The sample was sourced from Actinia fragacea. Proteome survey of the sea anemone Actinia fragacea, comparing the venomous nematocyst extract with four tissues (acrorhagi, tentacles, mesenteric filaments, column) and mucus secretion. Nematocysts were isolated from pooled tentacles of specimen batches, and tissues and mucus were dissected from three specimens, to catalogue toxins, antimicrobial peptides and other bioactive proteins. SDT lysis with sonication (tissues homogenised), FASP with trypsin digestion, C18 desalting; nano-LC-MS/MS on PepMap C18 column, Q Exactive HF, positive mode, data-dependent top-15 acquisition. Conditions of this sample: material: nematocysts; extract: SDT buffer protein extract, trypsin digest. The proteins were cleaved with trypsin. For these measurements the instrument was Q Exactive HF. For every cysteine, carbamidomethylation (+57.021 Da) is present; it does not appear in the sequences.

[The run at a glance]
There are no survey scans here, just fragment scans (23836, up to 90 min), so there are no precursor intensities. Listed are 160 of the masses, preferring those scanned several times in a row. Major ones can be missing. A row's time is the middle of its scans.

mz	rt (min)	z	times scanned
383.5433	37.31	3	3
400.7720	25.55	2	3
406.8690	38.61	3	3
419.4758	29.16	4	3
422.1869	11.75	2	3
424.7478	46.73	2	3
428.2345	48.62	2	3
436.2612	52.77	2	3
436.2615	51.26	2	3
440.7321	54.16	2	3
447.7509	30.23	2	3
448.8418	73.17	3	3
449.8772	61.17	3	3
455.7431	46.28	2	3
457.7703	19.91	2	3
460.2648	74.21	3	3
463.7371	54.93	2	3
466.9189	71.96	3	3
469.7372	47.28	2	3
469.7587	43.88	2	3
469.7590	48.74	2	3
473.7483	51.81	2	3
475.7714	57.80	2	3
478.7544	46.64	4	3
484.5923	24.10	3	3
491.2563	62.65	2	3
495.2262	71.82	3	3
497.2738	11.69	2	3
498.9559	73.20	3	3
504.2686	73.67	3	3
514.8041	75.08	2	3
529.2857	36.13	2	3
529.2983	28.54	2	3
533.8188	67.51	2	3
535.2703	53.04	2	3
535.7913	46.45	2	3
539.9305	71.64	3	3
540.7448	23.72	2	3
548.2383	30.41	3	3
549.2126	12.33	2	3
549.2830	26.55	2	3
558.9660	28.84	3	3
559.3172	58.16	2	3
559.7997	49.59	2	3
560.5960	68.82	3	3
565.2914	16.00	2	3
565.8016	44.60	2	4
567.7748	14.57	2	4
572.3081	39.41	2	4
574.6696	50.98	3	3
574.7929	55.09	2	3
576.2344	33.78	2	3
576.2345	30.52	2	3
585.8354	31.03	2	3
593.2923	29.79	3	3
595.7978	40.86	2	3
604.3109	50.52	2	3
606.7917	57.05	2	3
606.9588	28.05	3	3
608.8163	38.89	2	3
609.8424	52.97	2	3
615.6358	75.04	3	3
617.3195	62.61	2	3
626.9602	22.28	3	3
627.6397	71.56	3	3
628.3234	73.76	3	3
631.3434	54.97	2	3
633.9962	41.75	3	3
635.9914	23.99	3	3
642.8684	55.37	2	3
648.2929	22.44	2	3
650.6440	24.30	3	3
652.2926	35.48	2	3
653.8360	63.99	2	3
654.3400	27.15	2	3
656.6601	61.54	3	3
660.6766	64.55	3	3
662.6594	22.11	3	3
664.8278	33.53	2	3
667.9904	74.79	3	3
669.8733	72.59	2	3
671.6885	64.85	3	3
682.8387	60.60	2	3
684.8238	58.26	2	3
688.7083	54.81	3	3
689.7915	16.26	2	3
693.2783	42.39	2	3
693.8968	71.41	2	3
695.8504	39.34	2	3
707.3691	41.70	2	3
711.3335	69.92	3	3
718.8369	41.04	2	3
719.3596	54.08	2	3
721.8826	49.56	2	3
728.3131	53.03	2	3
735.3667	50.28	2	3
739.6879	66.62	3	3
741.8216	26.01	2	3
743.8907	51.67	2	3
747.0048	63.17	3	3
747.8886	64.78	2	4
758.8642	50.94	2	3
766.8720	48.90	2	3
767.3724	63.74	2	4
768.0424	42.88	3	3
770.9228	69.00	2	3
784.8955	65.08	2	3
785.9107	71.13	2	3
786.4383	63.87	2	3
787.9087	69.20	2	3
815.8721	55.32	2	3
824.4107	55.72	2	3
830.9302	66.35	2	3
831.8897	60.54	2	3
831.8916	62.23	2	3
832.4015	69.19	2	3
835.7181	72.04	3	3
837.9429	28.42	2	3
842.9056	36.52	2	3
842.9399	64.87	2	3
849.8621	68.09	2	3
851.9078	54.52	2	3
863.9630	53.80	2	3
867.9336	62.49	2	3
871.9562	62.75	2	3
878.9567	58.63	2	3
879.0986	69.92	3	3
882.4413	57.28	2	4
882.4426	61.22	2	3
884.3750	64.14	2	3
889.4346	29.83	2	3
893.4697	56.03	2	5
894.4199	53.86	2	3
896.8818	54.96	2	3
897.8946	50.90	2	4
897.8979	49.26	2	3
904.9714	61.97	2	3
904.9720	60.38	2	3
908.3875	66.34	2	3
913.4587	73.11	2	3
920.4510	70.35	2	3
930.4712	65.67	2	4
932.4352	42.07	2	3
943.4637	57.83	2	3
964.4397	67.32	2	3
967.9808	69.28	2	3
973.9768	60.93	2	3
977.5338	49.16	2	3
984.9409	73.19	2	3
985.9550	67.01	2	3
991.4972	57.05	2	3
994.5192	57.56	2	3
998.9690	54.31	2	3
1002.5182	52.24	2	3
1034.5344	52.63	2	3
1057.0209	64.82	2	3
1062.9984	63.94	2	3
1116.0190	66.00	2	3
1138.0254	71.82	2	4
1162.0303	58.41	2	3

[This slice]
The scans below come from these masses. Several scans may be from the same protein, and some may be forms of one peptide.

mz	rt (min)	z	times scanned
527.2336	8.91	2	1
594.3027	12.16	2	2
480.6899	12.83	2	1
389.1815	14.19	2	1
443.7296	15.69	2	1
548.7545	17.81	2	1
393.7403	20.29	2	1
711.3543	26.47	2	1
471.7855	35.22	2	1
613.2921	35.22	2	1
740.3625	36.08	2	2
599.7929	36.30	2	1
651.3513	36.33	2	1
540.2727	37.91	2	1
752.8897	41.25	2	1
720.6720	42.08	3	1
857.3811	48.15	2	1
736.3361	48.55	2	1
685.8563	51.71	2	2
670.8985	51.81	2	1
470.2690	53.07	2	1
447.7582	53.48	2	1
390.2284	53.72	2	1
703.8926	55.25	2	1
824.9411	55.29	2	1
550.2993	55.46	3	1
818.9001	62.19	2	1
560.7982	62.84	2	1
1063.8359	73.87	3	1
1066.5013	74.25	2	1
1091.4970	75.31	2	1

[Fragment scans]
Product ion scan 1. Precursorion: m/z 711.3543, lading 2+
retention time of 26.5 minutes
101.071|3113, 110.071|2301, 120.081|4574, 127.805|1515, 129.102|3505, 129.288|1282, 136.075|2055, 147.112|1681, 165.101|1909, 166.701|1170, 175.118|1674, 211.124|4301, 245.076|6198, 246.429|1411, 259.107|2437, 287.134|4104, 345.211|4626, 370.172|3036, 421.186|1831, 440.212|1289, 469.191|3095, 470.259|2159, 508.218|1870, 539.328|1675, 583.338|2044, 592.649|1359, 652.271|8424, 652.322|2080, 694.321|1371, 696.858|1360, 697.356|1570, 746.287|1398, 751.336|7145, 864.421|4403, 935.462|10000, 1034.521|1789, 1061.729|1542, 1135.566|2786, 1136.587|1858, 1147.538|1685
Candidate sequences:
#1 TGQTVALVGSSGCGK	firm, 99%
Labelled peaks: 101.071 = Q immonium, 129.102 = y1-H2O, 147.112 = y1, 287.134 = b3, 370.172 = b4-H2O, 421.186 = y4, 508.218 = y5, 652.271 = y7, 652.322 = y14-NH3(2+), 751.336 = y8, 864.421 = y9, 935.462 = y10, 1034.521 = y11, 1135.566 = y12

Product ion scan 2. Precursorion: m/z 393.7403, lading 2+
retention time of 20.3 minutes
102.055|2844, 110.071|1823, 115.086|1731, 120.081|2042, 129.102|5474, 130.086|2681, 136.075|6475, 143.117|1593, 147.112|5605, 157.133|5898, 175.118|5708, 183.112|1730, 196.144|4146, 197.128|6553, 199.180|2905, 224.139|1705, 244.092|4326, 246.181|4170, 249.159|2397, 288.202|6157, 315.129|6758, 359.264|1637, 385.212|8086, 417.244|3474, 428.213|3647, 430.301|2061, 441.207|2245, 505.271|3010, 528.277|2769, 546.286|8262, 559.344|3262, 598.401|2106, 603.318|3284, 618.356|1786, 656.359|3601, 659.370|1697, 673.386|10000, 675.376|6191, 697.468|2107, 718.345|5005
Candidate sequences:
#1 INEAIVK	good, 95%
Labelled peaks: 102.055 = E immonium, 129.102 = y1-H2O, 130.086 = y1-NH3, 147.112 = y1, 246.181 = y2, 315.129 = internal NEA, 359.264 = y3, 428.213 = b4, 430.301 = y4, 559.344 = y5, 656.359 = y6-NH3, 673.386 = y6

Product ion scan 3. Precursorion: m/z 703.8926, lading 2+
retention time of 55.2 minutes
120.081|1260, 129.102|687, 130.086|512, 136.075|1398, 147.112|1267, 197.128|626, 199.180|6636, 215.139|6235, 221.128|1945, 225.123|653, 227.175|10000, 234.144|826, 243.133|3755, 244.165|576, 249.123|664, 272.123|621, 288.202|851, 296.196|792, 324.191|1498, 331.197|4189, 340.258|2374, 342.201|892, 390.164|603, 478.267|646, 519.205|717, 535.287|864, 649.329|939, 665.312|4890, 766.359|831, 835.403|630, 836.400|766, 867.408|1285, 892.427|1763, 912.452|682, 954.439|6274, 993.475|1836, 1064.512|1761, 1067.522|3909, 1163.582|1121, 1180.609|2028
Candidate sequences:
#1 LLIISTTPYEEK	firm, 99%
Labelled peaks: 129.102 = y1-H2O, 130.086 = y1-NH3, 136.075 = Y immonium, 147.112 = y1, 199.180 = a2, 227.175 = b2, 340.258 = b3, 390.164 = internal PYE, 519.205 = internal PYEE, 665.312 = y5, 766.359 = y6, 867.408 = y7, 954.439 = y8, 1067.522 = y9, 1163.582 = y10-NH3, 1180.609 = y10

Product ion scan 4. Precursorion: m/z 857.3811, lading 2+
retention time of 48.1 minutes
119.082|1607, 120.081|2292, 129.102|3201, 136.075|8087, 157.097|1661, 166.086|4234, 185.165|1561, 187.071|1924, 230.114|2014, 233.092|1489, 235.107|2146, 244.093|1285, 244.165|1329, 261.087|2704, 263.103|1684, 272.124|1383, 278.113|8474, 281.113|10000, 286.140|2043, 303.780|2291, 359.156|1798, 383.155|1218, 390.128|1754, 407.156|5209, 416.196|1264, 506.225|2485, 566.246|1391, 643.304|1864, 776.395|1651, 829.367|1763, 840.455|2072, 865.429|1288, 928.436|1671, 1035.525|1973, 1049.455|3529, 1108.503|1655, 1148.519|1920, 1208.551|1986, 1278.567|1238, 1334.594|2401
Candidate sequences:
#1 YNEVDNKGEVEGVDF	firm, 99%
Labelled peaks: 120.081 = F immonium, 129.102 = internal GV-CO, 136.075 = Y immonium, 157.097 = internal GV, 166.086 = y1, 187.071 = internal GE, 244.093 = internal NE, 261.087 = b2-NH3, 263.103 = y2-H2O, 272.124 = internal GVD, 278.113 = b2, 281.113 = y2, 286.140 = internal GEV, 390.128 = b3-NH3, 407.156 = b3, 506.225 = b4, 566.246 = y5, 1049.455 = b9, 1148.519 = b10, 1208.551 = y11, 1334.594 = b12

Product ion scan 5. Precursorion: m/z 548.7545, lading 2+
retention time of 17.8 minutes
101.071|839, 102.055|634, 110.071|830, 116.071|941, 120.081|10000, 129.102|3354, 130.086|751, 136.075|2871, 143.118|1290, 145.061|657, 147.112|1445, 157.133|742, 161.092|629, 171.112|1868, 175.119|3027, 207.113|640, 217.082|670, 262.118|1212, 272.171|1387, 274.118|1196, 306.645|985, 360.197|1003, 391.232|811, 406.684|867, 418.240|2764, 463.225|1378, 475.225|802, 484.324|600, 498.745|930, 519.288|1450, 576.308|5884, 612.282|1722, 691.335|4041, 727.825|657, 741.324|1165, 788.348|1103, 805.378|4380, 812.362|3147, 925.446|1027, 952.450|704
Candidate sequences:
#1 GSFNDGTGSVR	firm, 99%
Labelled peaks: 120.081 = F immonium, 145.061 = b2, 175.119 = y1, 262.118 = internal FN, 274.118 = b3-H2O, 418.240 = y4, 519.288 = y5, 576.308 = y6, 691.335 = y7, 788.348 = y8-NH3, 805.378 = y8, 952.450 = y9

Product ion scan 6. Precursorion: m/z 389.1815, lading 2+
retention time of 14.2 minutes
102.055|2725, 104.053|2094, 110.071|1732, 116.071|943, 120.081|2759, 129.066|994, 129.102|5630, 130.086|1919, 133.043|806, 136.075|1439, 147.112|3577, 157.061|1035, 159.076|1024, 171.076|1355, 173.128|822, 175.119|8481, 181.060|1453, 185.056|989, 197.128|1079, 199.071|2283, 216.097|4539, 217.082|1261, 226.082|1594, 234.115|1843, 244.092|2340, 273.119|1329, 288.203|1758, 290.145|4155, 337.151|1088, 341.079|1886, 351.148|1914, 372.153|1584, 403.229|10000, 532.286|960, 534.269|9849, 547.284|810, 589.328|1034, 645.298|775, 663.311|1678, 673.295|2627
Candidate sequences:
#1 ENMNAAK	good, 95%
Labelled peaks: 102.055 = a1, 104.053 = M immonium, 129.102 = y1-H2O, 130.086 = y1-NH3, 147.112 = y1, 216.097 = a2, 226.082 = b2-H2O, 244.092 = b2, 403.229 = y4, 534.269 = y5

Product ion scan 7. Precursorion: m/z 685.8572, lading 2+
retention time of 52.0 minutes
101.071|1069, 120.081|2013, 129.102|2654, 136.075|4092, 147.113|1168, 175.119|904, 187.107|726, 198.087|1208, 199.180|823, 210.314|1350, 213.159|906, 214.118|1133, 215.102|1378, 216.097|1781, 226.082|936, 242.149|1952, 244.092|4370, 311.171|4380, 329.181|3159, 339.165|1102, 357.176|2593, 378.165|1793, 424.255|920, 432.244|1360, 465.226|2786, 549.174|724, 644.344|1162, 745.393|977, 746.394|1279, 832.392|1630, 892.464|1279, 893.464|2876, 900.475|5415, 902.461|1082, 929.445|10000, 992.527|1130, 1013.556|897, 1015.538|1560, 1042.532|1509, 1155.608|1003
Candidate sequences:
#1 QSILPPGEWTSR	good, 90%
Labelled peaks: 101.071 = a1, 175.119 = y1, 198.087 = b2-H2O, 216.097 = b2, 311.171 = b3-H2O, 329.181 = b3, 424.255 = b4-H2O, 465.226 = y8(2+), 832.392 = y7, 929.445 = y8, 1042.532 = y9, 1155.608 = y10

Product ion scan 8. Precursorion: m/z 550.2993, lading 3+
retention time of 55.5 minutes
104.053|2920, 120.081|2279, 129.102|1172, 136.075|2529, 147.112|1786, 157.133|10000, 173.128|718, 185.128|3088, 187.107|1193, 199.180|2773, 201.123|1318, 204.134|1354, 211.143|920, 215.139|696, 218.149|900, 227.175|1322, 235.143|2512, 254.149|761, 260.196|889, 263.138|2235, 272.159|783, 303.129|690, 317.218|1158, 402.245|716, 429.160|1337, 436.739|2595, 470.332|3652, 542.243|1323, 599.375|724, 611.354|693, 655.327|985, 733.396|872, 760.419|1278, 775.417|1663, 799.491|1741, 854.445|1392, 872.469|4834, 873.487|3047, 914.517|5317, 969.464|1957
Candidate sequences:
#1 VYVTSNLPSDEILAK	good, 90%
Labelled peaks: 129.102 = y1-H2O, 136.075 = Y immonium, 147.112 = y1, 201.123 = y2-NH3, 218.149 = y2, 235.143 = a2, 263.138 = b2, 303.129 = internal TSN, 429.160 = internal PSDE, 436.739 = y8(2+), 542.243 = internal PSDEI, 655.327 = internal PSDEIL, 775.417 = y7, 872.469 = y8

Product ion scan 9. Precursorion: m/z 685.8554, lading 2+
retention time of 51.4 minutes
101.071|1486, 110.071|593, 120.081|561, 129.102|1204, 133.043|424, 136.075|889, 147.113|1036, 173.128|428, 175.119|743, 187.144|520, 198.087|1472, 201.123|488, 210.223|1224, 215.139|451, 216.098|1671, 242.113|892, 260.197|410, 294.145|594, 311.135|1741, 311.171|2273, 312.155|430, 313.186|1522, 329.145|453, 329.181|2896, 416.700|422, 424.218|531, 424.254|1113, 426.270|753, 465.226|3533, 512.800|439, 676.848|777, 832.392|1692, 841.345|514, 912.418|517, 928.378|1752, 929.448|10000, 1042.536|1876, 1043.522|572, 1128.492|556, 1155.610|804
Same precursor as scan 7. Shared peaks include scan 7's b2, b3, y1, y7, y8, y8(2+), y9 and y10.
Candidate sequences:
#1 QSILPPGEWTSR	good, 90%
Labelled peaks: 101.071 = a1, 173.128 = internal SI-CO, 175.119 = y1, 198.087 = b2-H2O, 201.123 = internal SI, 216.098 = b2, 311.171 = b3-H2O, 312.155 = b3-NH3, 329.181 = b3, 416.700 = y7(2+), 424.254 = b4-H2O, 465.226 = y8(2+), 676.848 = parent-H2O(2+), 832.392 = y7, 912.418 = y8-NH3, 929.448 = y8, 1042.536 = y9, 1155.610 = y10

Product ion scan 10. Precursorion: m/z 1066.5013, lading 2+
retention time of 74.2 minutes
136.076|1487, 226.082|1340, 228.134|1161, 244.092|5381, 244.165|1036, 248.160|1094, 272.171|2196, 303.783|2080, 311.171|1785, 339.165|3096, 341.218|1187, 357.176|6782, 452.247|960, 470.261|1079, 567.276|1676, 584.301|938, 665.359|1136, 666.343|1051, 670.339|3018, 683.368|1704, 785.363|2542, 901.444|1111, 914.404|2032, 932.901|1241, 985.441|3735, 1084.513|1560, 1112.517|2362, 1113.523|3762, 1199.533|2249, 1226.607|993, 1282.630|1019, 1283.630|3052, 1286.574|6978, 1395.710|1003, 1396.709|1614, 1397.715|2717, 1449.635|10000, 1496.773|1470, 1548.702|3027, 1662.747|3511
Candidate sequences:
#1 ENLLNVYSDVAEDGTYTTK	firm, 99%
Labelled peaks: 136.076 = Y immonium, 226.082 = b2-H2O, 228.134 = internal NL, 244.092 = b2, 248.160 = y2, 339.165 = b3-H2O, 341.218 = internal NLL, 357.176 = b3, 452.247 = b4-H2O, 470.261 = b4, 567.276 = b5-NH3, 584.301 = b5, 665.359 = b6-H2O, 666.343 = b6-NH3, 670.339 = y6, 683.368 = b6, 785.363 = y7, 914.404 = y8, 985.441 = y9, 1084.513 = y10, 1199.533 = y11, 1286.574 = y12, 1449.635 = y13, 1548.702 = y14, 1662.747 = y15

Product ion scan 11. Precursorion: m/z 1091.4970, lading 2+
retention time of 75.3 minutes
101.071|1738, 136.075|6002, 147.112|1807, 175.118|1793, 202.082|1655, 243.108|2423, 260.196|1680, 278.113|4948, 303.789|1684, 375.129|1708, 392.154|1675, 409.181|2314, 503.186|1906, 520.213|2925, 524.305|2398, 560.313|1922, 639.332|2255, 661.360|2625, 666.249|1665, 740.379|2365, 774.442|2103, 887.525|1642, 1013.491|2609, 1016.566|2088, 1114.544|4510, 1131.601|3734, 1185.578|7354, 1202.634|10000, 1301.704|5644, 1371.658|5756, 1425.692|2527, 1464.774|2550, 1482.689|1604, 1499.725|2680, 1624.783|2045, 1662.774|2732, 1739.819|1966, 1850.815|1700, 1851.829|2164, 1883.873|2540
Candidate sequences:
#1 YNNQYQWATCLTDTYIK	firm, 99%
Labelled peaks: 101.071 = Q immonium, 136.075 = Y immonium, 147.112 = y1, 243.108 = internal NQ, 260.196 = y2, 278.113 = b2, 375.129 = b3-NH3, 392.154 = b3, 503.186 = b4-NH3, 520.213 = b4, 524.305 = y4, 639.332 = y5, 666.249 = b5-NH3, 740.379 = y6, 1013.491 = y8, 1114.544 = y9, 1185.578 = y10, 1371.658 = y11, 1482.689 = y12-NH3, 1499.725 = y12, 1662.774 = y13

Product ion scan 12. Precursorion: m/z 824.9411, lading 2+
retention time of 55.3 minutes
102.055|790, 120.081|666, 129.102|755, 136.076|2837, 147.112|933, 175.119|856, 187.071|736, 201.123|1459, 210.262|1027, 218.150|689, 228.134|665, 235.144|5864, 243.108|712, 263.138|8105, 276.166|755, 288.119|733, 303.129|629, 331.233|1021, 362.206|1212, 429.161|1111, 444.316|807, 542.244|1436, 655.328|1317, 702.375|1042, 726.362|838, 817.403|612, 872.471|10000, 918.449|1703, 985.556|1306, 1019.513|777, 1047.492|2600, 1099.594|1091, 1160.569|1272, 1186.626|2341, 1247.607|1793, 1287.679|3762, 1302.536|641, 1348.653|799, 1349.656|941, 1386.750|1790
Same neutral mass as scan 8, at another charge and at about the same time. Shared peaks include that scan's b2, y1, y2 and y8.
Candidate sequences:
#1 VYVTSNLPSDEILAK	firm, 99%
Labelled peaks: 102.055 = E immonium, 129.102 = y1-H2O, 136.076 = Y immonium, 147.112 = y1, 201.123 = y2-NH3, 218.150 = y2, 228.134 = internal NL, 235.144 = a2, 263.138 = b2, 303.129 = internal TSN, 331.233 = y3, 362.206 = b3, 429.161 = internal PSDE, 444.316 = y4, 542.244 = internal PSDEI, 655.328 = internal PSDEIL, 872.471 = y8, 985.556 = y9, 1099.594 = y10, 1186.626 = y11, 1287.679 = y12, 1386.750 = y13
Apparently also in the isolation window: EGLTSLETDEGEIVR (2+), giving 175.119 = y1, 187.071 = b2, 702.375 = y6, 817.403 = y7, 918.449 = y8, 1047.492 = y9, 1160.569 = y10, 1247.607 = y11, 1348.653 = y12

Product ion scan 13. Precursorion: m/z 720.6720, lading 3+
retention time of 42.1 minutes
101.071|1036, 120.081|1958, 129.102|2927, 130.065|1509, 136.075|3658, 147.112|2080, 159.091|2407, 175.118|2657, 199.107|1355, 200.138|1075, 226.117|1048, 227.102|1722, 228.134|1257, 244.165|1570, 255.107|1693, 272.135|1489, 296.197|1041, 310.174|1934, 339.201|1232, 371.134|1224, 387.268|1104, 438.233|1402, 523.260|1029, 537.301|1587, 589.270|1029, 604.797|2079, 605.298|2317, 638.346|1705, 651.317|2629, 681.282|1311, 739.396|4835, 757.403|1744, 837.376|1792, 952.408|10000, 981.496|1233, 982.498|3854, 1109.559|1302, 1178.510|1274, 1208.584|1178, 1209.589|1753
Candidate sequences:
#1 DRPPGQEGDPEGWTTVQYK	firm, 99%
Labelled peaks: 101.071 = Q immonium, 129.102 = y1-H2O, 136.075 = Y immonium, 147.112 = y1, 159.091 = W immonium, 199.107 = internal PE-CO, 200.138 = internal VQ-CO, 227.102 = internal PE, 228.134 = internal VQ, 255.107 = b2-NH3, 272.135 = b2, 310.174 = y2, 438.233 = y3, 523.260 = b5, 537.301 = y4, 604.797 = y10(2+), 605.298 = y10(2+) 13C, 638.346 = y5, 651.317 = b6, 739.396 = y6, 837.376 = b8, 952.408 = b9, 982.498 = y8, 1178.510 = b11, 1208.584 = y10, 1209.589 = y10 13C

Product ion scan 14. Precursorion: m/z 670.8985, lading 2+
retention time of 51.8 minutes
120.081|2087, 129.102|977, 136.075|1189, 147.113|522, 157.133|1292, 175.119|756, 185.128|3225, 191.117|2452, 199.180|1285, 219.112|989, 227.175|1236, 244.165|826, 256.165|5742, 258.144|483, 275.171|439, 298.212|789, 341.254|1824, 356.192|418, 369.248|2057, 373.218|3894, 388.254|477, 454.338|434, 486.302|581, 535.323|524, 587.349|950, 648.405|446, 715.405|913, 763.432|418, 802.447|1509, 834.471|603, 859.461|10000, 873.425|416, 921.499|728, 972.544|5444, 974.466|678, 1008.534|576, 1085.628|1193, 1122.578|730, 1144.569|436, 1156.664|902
Candidate sequences:
#1 LAALLGSQTIPTR	firm, 99%
Labelled peaks: 157.133 = a2, 175.119 = y1, 185.128 = b2, 199.180 = internal LL-CO, 227.175 = internal LL, 256.165 = b3, 258.144 = internal LGS, 298.212 = internal ALL, 341.254 = a4, 356.192 = y3-NH3, 369.248 = b4, 373.218 = y3, 486.302 = y4, 587.349 = y5, 715.405 = y6, 802.447 = y7, 859.461 = y8, 972.544 = y9, 1085.628 = y10, 1156.664 = y11

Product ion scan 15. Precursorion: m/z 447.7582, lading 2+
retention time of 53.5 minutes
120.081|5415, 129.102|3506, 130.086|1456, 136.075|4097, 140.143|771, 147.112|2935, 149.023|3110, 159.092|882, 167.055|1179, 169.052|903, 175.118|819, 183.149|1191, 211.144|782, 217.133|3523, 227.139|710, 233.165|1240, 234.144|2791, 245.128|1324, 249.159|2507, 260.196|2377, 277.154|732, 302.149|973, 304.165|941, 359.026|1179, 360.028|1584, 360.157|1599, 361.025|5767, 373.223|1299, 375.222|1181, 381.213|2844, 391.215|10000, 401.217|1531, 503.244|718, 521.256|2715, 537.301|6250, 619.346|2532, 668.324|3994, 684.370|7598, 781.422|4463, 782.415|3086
Candidate sequences:
#1 IPFGVFSK	firm, 99%
Labelled peaks: 120.081 = F immonium, 129.102 = y1-H2O, 130.086 = y1-NH3, 147.112 = y1, 183.149 = a2, 211.144 = b2, 217.133 = internal PF-CO, 234.144 = y2, 245.128 = internal PF, 302.149 = internal PFG, 304.165 = internal FGV, 381.213 = y3, 391.215 = y7(2+), 401.217 = internal PFGV, 537.301 = y5, 684.370 = y6, 781.422 = y7

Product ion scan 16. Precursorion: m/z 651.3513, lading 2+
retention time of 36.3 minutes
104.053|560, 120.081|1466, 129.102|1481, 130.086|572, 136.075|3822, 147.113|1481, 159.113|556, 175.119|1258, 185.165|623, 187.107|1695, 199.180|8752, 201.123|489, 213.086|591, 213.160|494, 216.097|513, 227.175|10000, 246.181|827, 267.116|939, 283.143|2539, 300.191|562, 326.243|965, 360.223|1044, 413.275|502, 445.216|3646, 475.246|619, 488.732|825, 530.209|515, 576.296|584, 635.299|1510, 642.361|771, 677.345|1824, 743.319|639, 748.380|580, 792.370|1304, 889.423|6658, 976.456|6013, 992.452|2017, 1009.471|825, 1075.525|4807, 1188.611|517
Candidate sequences:
#1 LLVSPDTTDNVK	firm, 99%
Labelled peaks: 129.102 = y1-H2O, 130.086 = y1-NH3, 147.113 = y1, 159.113 = internal VS-CO, 185.165 = internal LV-CO, 187.107 = internal VS, 199.180 = a2, 213.086 = internal PD, 213.160 = internal LV, 227.175 = b2, 246.181 = y2, 300.191 = internal LVS, 326.243 = b3, 360.223 = y3, 413.275 = b4, 445.216 = y8(2+), 475.246 = y4, 488.732 = y9(2+), 530.209 = internal PDTTD, 576.296 = y5, 677.345 = y6, 792.370 = y7, 889.423 = y8, 976.456 = y9, 1075.525 = y10, 1188.611 = y11

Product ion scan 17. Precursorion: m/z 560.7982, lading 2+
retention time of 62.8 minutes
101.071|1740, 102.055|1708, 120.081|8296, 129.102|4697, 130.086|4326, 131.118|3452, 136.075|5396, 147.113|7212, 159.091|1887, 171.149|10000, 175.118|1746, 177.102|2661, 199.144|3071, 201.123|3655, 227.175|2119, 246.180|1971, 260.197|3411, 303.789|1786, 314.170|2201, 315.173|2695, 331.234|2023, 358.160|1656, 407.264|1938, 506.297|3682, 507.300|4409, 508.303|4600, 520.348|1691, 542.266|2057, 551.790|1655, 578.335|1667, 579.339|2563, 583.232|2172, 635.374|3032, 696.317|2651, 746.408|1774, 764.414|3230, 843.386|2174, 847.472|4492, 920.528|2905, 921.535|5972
Candidate sequences:
#1 QDLEDIFIK	firm, 99%
Labelled peaks: 101.071 = a1, 102.055 = E immonium, 120.081 = F immonium, 129.102 = y1-H2O, 130.086 = y1-NH3, 147.113 = y1, 260.197 = y2, 358.160 = internal DLE, 407.264 = y3, 520.348 = y4, 551.790 = parent-H2O(2+), 583.232 = b5-H2O, 635.374 = y5, 696.317 = b6-H2O, 746.408 = y6-H2O, 764.414 = y6, 843.386 = b7-H2O

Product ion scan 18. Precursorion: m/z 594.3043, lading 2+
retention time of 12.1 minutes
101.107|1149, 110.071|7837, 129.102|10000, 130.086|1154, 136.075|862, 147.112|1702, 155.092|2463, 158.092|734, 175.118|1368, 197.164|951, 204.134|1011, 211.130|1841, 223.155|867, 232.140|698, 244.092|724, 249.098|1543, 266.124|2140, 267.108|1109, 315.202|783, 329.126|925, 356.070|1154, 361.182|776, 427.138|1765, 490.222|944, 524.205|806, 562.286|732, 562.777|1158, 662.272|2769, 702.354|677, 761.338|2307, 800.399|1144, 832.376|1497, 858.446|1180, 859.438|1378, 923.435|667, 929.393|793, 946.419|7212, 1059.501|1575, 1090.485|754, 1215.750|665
Candidate sequences:
#1 KINAVGDEEGR	firm, 99%
Labelled peaks: 101.107 = a1, 158.092 = y1-NH3, 175.118 = y1, 232.140 = y2, 361.182 = y3, 490.222 = y4, 662.272 = y6, 761.338 = y7, 832.376 = y8, 929.393 = y9-NH3, 946.419 = y9, 1059.501 = y10

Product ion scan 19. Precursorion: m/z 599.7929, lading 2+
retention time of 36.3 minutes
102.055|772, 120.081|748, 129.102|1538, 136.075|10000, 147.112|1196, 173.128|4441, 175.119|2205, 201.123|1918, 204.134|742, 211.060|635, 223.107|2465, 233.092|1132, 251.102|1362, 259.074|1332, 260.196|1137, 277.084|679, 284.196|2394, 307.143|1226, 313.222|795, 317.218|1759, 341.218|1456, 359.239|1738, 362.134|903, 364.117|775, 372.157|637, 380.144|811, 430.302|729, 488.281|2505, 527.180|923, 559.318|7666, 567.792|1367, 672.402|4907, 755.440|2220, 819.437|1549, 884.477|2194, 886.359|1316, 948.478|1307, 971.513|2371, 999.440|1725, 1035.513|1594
Candidate sequences: no reliable match

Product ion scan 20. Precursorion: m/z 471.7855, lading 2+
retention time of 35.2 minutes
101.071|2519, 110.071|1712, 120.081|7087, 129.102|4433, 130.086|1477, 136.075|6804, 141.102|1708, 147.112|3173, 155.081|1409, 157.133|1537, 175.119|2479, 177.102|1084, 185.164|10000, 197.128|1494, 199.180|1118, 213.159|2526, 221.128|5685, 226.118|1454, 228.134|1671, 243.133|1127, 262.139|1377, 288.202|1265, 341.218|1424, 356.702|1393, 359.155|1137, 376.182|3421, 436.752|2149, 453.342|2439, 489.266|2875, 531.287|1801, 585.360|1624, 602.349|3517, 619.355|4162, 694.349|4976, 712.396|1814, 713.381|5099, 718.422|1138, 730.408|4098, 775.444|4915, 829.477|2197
Candidate sequences:
#1 IVQLLNDK	firm, 99%
Labelled peaks: 101.071 = Q immonium, 129.102 = y1-H2O, 130.086 = y1-NH3, 147.112 = y1, 185.164 = a2, 213.159 = b2, 228.134 = internal VQ, 262.139 = y2, 341.218 = b3, 356.702 = y6-H2O(2+), 359.155 = y3-NH3, 376.182 = y3, 489.266 = y4, 602.349 = y5, 712.396 = y6-H2O, 713.381 = y6-NH3, 730.408 = y6, 829.477 = y7

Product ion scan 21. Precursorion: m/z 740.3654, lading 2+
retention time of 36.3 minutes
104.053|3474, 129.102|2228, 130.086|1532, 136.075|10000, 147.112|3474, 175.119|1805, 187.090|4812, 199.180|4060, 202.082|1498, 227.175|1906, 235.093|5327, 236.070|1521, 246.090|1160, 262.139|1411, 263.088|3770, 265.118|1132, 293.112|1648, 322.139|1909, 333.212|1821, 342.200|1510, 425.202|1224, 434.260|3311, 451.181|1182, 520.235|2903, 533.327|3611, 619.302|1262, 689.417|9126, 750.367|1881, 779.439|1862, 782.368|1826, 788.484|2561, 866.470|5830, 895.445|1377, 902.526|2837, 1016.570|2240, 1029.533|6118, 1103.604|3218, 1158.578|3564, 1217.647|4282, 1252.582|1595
Candidate sequences:
#1 MMNSNNVGVVTSVK	firm, 99%
Labelled peaks: 104.053 = M immonium, 129.102 = y1-H2O, 130.086 = y1-NH3, 147.112 = y1, 202.082 = internal NS, 235.093 = a2, 246.090 = internal MN, 263.088 = b2, 333.212 = y3, 434.260 = y4, 533.327 = y5, 689.417 = y7, 788.484 = y8, 902.526 = y9, 1016.570 = y10, 1103.604 = y11, 1217.647 = y12

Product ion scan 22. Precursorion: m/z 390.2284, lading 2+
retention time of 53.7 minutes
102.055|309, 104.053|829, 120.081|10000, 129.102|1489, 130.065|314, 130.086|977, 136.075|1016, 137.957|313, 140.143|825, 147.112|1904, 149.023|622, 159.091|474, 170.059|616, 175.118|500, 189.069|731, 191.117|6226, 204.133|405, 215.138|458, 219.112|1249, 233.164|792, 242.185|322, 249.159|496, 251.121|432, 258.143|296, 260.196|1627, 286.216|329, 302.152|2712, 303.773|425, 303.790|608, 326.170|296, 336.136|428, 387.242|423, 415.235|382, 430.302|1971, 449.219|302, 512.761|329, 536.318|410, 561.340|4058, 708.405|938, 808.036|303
Candidate sequences:
#1 AFMGLLK	firm, 98%
Labelled peaks: 104.053 = M immonium, 120.081 = F immonium, 129.102 = y1-H2O, 130.086 = y1-NH3, 147.112 = y1, 189.069 = internal MG, 191.117 = a2, 219.112 = b2, 242.185 = y2-H2O, 260.196 = y2, 302.152 = internal MGL, 336.136 = internal FMG, 415.235 = internal MGLL, 430.302 = y4, 449.219 = internal FMGL, 561.340 = y5, 708.405 = y6

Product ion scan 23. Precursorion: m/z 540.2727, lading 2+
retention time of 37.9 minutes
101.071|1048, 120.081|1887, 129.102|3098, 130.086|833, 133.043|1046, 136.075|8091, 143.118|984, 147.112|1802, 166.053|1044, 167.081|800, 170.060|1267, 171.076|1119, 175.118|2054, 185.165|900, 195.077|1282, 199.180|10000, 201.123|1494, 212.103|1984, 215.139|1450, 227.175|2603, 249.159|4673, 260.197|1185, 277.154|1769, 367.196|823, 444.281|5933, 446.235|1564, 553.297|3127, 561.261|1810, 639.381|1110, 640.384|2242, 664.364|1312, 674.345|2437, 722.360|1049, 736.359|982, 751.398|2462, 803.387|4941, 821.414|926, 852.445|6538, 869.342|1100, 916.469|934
Candidate sequences:
#1 YLELDEAAR	firm, 99%
Labelled peaks: 136.075 = Y immonium, 175.118 = y1, 249.159 = a2, 277.154 = b2, 446.235 = y4, 561.261 = y5, 674.345 = y6, 803.387 = y7, 916.469 = y8

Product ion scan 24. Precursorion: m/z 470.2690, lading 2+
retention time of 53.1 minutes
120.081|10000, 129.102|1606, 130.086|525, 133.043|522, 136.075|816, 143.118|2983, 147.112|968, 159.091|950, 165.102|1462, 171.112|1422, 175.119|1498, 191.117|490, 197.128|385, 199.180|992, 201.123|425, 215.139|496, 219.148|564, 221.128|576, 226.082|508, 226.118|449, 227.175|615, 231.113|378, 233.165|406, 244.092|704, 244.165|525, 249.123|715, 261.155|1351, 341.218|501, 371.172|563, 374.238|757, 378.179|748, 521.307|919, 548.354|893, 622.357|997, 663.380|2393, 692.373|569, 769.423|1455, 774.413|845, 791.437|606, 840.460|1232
Candidate sequences:
#1 VAFTFLNK	firm, 99%
Labelled peaks: 120.081 = F immonium, 129.102 = y1-H2O, 130.086 = y1-NH3, 143.118 = a2, 147.112 = y1, 171.112 = b2, 221.128 = internal FT-CO, 231.113 = internal FT-H2O, 249.123 = internal FT, 261.155 = y2, 374.238 = y3, 521.307 = y4, 622.357 = y5, 769.423 = y6, 840.460 = y7

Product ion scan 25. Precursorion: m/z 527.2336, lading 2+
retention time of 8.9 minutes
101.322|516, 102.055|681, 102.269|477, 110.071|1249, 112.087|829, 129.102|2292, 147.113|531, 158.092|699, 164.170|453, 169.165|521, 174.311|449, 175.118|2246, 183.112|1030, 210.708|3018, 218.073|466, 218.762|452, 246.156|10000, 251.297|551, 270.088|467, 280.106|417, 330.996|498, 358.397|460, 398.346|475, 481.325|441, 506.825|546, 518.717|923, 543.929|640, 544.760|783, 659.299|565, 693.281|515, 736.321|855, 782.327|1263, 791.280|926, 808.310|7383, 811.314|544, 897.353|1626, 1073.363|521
Candidate sequences:
#1 RDYEEDAR	firm, 98%
Labelled peaks: 102.055 = E immonium, 112.087 = R-NH3 immonium, 158.092 = y1-NH3, 175.118 = y1, 246.156 = y2, 518.717 = parent-NH3(2+), 693.281 = b5, 782.327 = y6, 791.280 = b6-NH3, 808.310 = b6, 897.353 = y7

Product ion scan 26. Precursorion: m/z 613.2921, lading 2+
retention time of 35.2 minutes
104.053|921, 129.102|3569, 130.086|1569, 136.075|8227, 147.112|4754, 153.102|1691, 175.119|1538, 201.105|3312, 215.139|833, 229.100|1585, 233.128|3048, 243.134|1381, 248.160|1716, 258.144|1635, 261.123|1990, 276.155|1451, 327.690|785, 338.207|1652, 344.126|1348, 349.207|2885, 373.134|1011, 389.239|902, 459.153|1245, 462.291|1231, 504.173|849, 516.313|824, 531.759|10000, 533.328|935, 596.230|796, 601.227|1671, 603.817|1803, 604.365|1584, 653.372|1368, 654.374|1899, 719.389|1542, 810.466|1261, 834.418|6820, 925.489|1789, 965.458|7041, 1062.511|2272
Candidate sequences:
#1 YPMDN(+0.98)AAITTK	firm, 99%
Labelled peaks: 104.053 = M immonium, 129.102 = y1-H2O, 130.086 = y1-NH3, 136.075 = Y immonium, 147.112 = y1, 201.105 = internal PM-CO, 215.139 = internal IT, 229.100 = internal PM, 233.128 = a2, 248.160 = y2, 261.123 = b2, 344.126 = internal PMD, 349.207 = y3, 373.134 = internal DN(+0.98)AA, 459.153 = internal PMDN(+0.98), 462.291 = y4, 531.759 = y10(2+), 533.328 = y5, 601.227 = internal PMDN(+0.98)AA, 604.365 = y6, 719.389 = y7, 834.418 = y8, 965.458 = y9, 1062.511 = y10

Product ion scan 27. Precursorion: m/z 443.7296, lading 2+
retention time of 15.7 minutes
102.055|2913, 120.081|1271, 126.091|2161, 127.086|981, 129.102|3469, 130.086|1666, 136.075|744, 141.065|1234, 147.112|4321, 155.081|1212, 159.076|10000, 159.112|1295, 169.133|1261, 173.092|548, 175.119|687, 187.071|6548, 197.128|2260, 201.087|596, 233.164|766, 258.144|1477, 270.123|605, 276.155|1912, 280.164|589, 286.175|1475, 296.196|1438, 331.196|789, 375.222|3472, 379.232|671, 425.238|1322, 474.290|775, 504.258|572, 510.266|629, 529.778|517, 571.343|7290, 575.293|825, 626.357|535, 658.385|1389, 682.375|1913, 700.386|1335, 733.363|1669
Candidate sequences:
#1 DAEPVVEK	firm, 99%
Labelled peaks: 102.055 = E immonium, 129.102 = y1-H2O, 130.086 = y1-NH3, 147.112 = y1, 159.076 = a2, 169.133 = internal PV-CO, 173.092 = internal AE-CO, 187.071 = b2, 197.128 = internal PV, 201.087 = internal AE, 258.144 = y2-H2O, 276.155 = y2, 286.175 = y5(2+), 296.196 = internal PVV, 375.222 = y3, 425.238 = internal EPVV, 474.290 = y4, 571.343 = y5, 682.375 = y6-H2O, 700.386 = y6

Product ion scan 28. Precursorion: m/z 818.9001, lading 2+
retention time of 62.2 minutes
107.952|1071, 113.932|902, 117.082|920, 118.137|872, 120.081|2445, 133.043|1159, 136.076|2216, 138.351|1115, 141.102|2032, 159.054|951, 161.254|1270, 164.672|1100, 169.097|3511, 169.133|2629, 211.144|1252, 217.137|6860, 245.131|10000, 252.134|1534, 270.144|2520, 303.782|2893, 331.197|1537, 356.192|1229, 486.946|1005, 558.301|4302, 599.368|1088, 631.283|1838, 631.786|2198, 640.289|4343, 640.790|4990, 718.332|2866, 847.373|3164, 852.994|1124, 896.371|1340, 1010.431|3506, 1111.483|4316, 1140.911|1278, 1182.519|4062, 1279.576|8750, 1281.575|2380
Candidate sequences:
#1 LMIPATYECPAGWK	firm, 99%
Labelled peaks: 133.043 = C(cam) immonium, 136.076 = Y immonium, 141.102 = internal PA-CO, 169.097 = internal PA, 211.144 = internal IP, 217.137 = a2, 245.131 = b2, 252.134 = internal PAT-H2O, 270.144 = internal PAT, 558.301 = y5, 631.283 = y11-H2O(2+), 631.786 = y11-H2O(2+) 13C, 640.289 = y11(2+), 640.790 = y11(2+) 13C, 718.332 = y6, 847.373 = y7, 1010.431 = y8, 1111.483 = y9, 1182.519 = y10, 1279.576 = y11

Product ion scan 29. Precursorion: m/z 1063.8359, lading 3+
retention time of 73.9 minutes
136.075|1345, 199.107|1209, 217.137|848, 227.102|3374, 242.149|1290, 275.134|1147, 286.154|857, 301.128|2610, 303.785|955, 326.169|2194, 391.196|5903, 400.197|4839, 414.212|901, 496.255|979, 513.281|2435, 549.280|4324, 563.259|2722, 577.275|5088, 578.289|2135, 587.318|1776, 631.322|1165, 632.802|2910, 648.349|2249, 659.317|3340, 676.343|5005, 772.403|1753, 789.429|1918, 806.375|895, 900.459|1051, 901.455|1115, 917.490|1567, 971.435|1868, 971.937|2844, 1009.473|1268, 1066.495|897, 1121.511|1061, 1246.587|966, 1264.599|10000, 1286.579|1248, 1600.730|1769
Candidate sequences:
#1 IMEDANVHVNYLSNPEVPTGTCAVCITGK	tentative, 60%
Labelled peaks: 136.075 = Y immonium, 217.137 = a2, 326.169 = internal PEV, 391.196 = internal NYL, 578.289 = y5, 632.802 = y12(2+), 1009.473 = b9, 1066.495 = y10, 1246.587 = y12-H2O, 1264.599 = y12, 1286.579 = b11, 1600.730 = b14

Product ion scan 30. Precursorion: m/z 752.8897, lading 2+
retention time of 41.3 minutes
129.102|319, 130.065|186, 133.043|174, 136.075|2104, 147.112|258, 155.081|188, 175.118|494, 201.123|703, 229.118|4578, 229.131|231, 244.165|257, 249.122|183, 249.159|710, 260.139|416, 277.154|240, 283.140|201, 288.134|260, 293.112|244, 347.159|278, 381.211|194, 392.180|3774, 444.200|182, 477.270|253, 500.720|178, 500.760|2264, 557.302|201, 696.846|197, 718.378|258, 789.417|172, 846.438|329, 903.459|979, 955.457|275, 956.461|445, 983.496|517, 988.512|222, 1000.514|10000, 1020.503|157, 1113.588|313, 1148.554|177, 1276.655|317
Candidate sequences:
#1 VEYLPGGATQNSLR	firm, 99%
Labelled peaks: 136.075 = Y immonium, 155.081 = internal PG, 175.118 = y1, 201.123 = a2, 229.118 = b2, 249.159 = internal YL-CO, 277.154 = internal YL, 283.140 = internal PGGA, 293.112 = internal EY, 392.180 = b3, 500.760 = y10(2+), 557.302 = y11(2+), 718.378 = y6, 789.417 = y7, 846.438 = y8, 903.459 = y9, 983.496 = y10-NH3, 1000.514 = y10, 1113.588 = y11, 1276.655 = y12

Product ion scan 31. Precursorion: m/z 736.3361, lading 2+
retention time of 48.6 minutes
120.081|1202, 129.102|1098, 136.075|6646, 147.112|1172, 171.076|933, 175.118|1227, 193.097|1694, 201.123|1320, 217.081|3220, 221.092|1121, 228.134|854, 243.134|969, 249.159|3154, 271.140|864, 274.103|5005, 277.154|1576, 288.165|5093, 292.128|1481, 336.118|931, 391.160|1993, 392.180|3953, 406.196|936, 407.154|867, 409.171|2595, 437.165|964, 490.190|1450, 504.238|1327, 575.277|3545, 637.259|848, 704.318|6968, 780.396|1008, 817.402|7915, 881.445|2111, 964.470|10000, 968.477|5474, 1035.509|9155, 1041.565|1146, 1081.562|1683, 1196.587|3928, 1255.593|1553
Candidate sequences:
#1 TDGYAFIEASEP(+15.99)R	good, 90%
Labelled peaks: 120.081 = F immonium, 136.075 = Y immonium, 175.118 = y1, 193.097 = internal GY-CO, 217.081 = b2, 221.092 = internal GY, 243.134 = internal IE, 271.140 = y2-NH3, 274.103 = b3, 288.165 = y2, 292.128 = internal GYA, 336.118 = internal DGY, 407.154 = internal DGYA, 409.171 = a4, 437.165 = b4, 490.190 = b5-H2O, 504.238 = y4, 575.277 = y5, 637.259 = b6-H2O, 704.318 = y6, 817.402 = y7, 964.470 = y8, 1035.509 = y9, 1255.593 = y11

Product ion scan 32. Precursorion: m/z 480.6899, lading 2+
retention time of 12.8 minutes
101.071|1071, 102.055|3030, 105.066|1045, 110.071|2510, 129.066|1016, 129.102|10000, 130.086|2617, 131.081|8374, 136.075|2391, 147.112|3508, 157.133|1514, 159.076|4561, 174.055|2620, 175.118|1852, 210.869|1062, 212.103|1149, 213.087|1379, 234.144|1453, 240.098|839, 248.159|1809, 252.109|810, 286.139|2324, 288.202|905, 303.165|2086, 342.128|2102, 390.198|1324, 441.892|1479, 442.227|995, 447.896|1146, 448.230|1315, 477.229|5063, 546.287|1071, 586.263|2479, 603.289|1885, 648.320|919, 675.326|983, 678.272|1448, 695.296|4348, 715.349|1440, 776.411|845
Candidate sequences: not identified

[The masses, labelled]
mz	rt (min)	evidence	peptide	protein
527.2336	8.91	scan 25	RDYEEDAR	Disks large homolog 1-like isoform X1 (A0A6P8HAY6)
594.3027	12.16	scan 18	KINAVGDEEGR	Disks large homolog 1-like isoform X1 (A0A6P8HAY6)
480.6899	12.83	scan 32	no label	-
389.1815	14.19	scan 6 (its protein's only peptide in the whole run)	ENMNAAK	Coiled-coil domain-containing protein 57-like isoform X1 (A0A6P8HUH4) (rests on one peptide)
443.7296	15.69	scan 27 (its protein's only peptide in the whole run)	DAEPVVEK	Thioredoxin domain-containing protein 17 (A0A6P8H8U9) (rests on one peptide)
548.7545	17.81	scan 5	GSFNDGTGSVR	Disks large homolog 1-like isoform X1 (A0A6P8HAY6)
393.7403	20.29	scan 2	INEAIVK	Eukaryotic translation initiation factor 3 subunit A (A0A6P8H2E0)
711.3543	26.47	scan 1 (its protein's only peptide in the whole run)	TGQTVALVGSSGCGK	ATP-dependent translocase ABCB1-like (A0A6P8IH00) (rests on one peptide)
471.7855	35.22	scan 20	IVQLLNDK	AP-2 complex subunit alpha (A0A6P8IMR0)
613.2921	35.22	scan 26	YPMDN(+0.98)AAITTK	AP-2 complex subunit alpha (A0A6P8IMR0)
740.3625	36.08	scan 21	MMNSNNVGVVTSVK	Disks large homolog 1-like isoform X1 (A0A6P8HAY6)
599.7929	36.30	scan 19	no label	-
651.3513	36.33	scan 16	LLVSPDTTDNVK	AP-2 complex subunit alpha (A0A6P8IMR0)
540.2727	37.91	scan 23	YLELDEAAR	Eukaryotic translation initiation factor 3 subunit A (A0A6P8H2E0)
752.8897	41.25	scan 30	VEYLPGGATQNSLR	Adenosine kinase (A0A6P8IBL1)
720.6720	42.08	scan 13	DRPPGQEGDPEGWTTVQYK	Eukaryotic translation initiation factor 3 subunit A (A0A6P8H2E0)
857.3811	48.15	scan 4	YNEVDNKGEVEGVDF	Acyl-coenzyme A oxidase (A0A6P8HFP9)
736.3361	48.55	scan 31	TDGYAFIEASEP(+15.99)R	MAM and LDL-receptor class A domain-containing protein 1-like (A0A6P8HVR9)
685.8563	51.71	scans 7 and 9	QSILPPGEWTSR	AP-2 complex subunit alpha (A0A6P8IMR0)
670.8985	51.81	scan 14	LAALLGSQTIPTR	Eukaryotic translation initiation factor 3 subunit A (A0A6P8H2E0)
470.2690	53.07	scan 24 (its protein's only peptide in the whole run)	VAFTFLNK	Synaptobrevin homolog YKT6-like (A0A6P8J6D8) (rests on one peptide)
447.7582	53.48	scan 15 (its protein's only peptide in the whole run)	IPFGVFSK	Leucine-rich repeat protein soc-2 homolog (A0A6P8IJ61) (rests on one peptide)
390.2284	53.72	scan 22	AFMGLLK	60S ribosomal protein L3-like (A0A6P8HIE7)
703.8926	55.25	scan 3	LLIISTTPYEEK	RuvB-like helicase (A0A6P8H128)
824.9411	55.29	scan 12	VYVTSNLPSDEILAK	Copper transport protein ATOX1 (A0A6P8J5W7)
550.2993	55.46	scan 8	VYVTSNLPSDEILAK	Copper transport protein ATOX1 (A0A6P8J5W7)
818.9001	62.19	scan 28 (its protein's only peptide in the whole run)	LMIPATYECPAGWK	Short-chain collagen C4-like (A0A6P8I3D8) (rests on one peptide)
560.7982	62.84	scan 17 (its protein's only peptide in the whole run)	QDLEDIFIK	Nuclear receptor coactivator 5-like (A0A6P8IVQ4) (rests on one peptide)
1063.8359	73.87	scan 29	IMEDANVHVNYLSNPEVPTGTCAVCITGK (uncertain)	Adenosine kinase (A0A6P8IBL1), if the peptide is right
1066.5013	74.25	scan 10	ENLLNVYSDVAEDGTYTTK	Acyl-coenzyme A oxidase (A0A6P8HFP9)
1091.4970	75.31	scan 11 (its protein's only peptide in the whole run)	YNNQYQWATCLTDTYIK	Uncharacterized protein LOC116303355 (A0A6P8IQR0) (rests on one peptide)

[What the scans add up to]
- Scans 2, 13, 14 and 23: 4 peptides of Eukaryotic translation initiation factor 3 subunit A (LOC116287107, A0A6P8H2E0, Actinia tenebrosa). These scans cover residues 343-351, 357-369, 733-739 and 1174-1192 of its 1192 residues.
- Scans 4 and 10: 2 peptides of Acyl-coenzyme A oxidase (LOC116288718, A0A6P8HFP9, Actinia tenebrosa). These scans cover residues 311-329 and 674-688 of its 688 residues.
- Scans 5, 18, 21 and 25: 4 peptides of Disks large homolog 1-like isoform X1 (LOC116289964, A0A6P8HAY6, Actinia tenebrosa). These scans cover residues 523-536, 583-593, 625-635 and 734-741 of its 894 residues.
- Scans 7, 9, 16, 20 and 26: 4 peptides of AP-2 complex subunit alpha (LOC116302853, A0A6P8IMR0, Actinia tenebrosa). These scans cover residues 153-164, 179-198 and 861-871 of its 941 residues.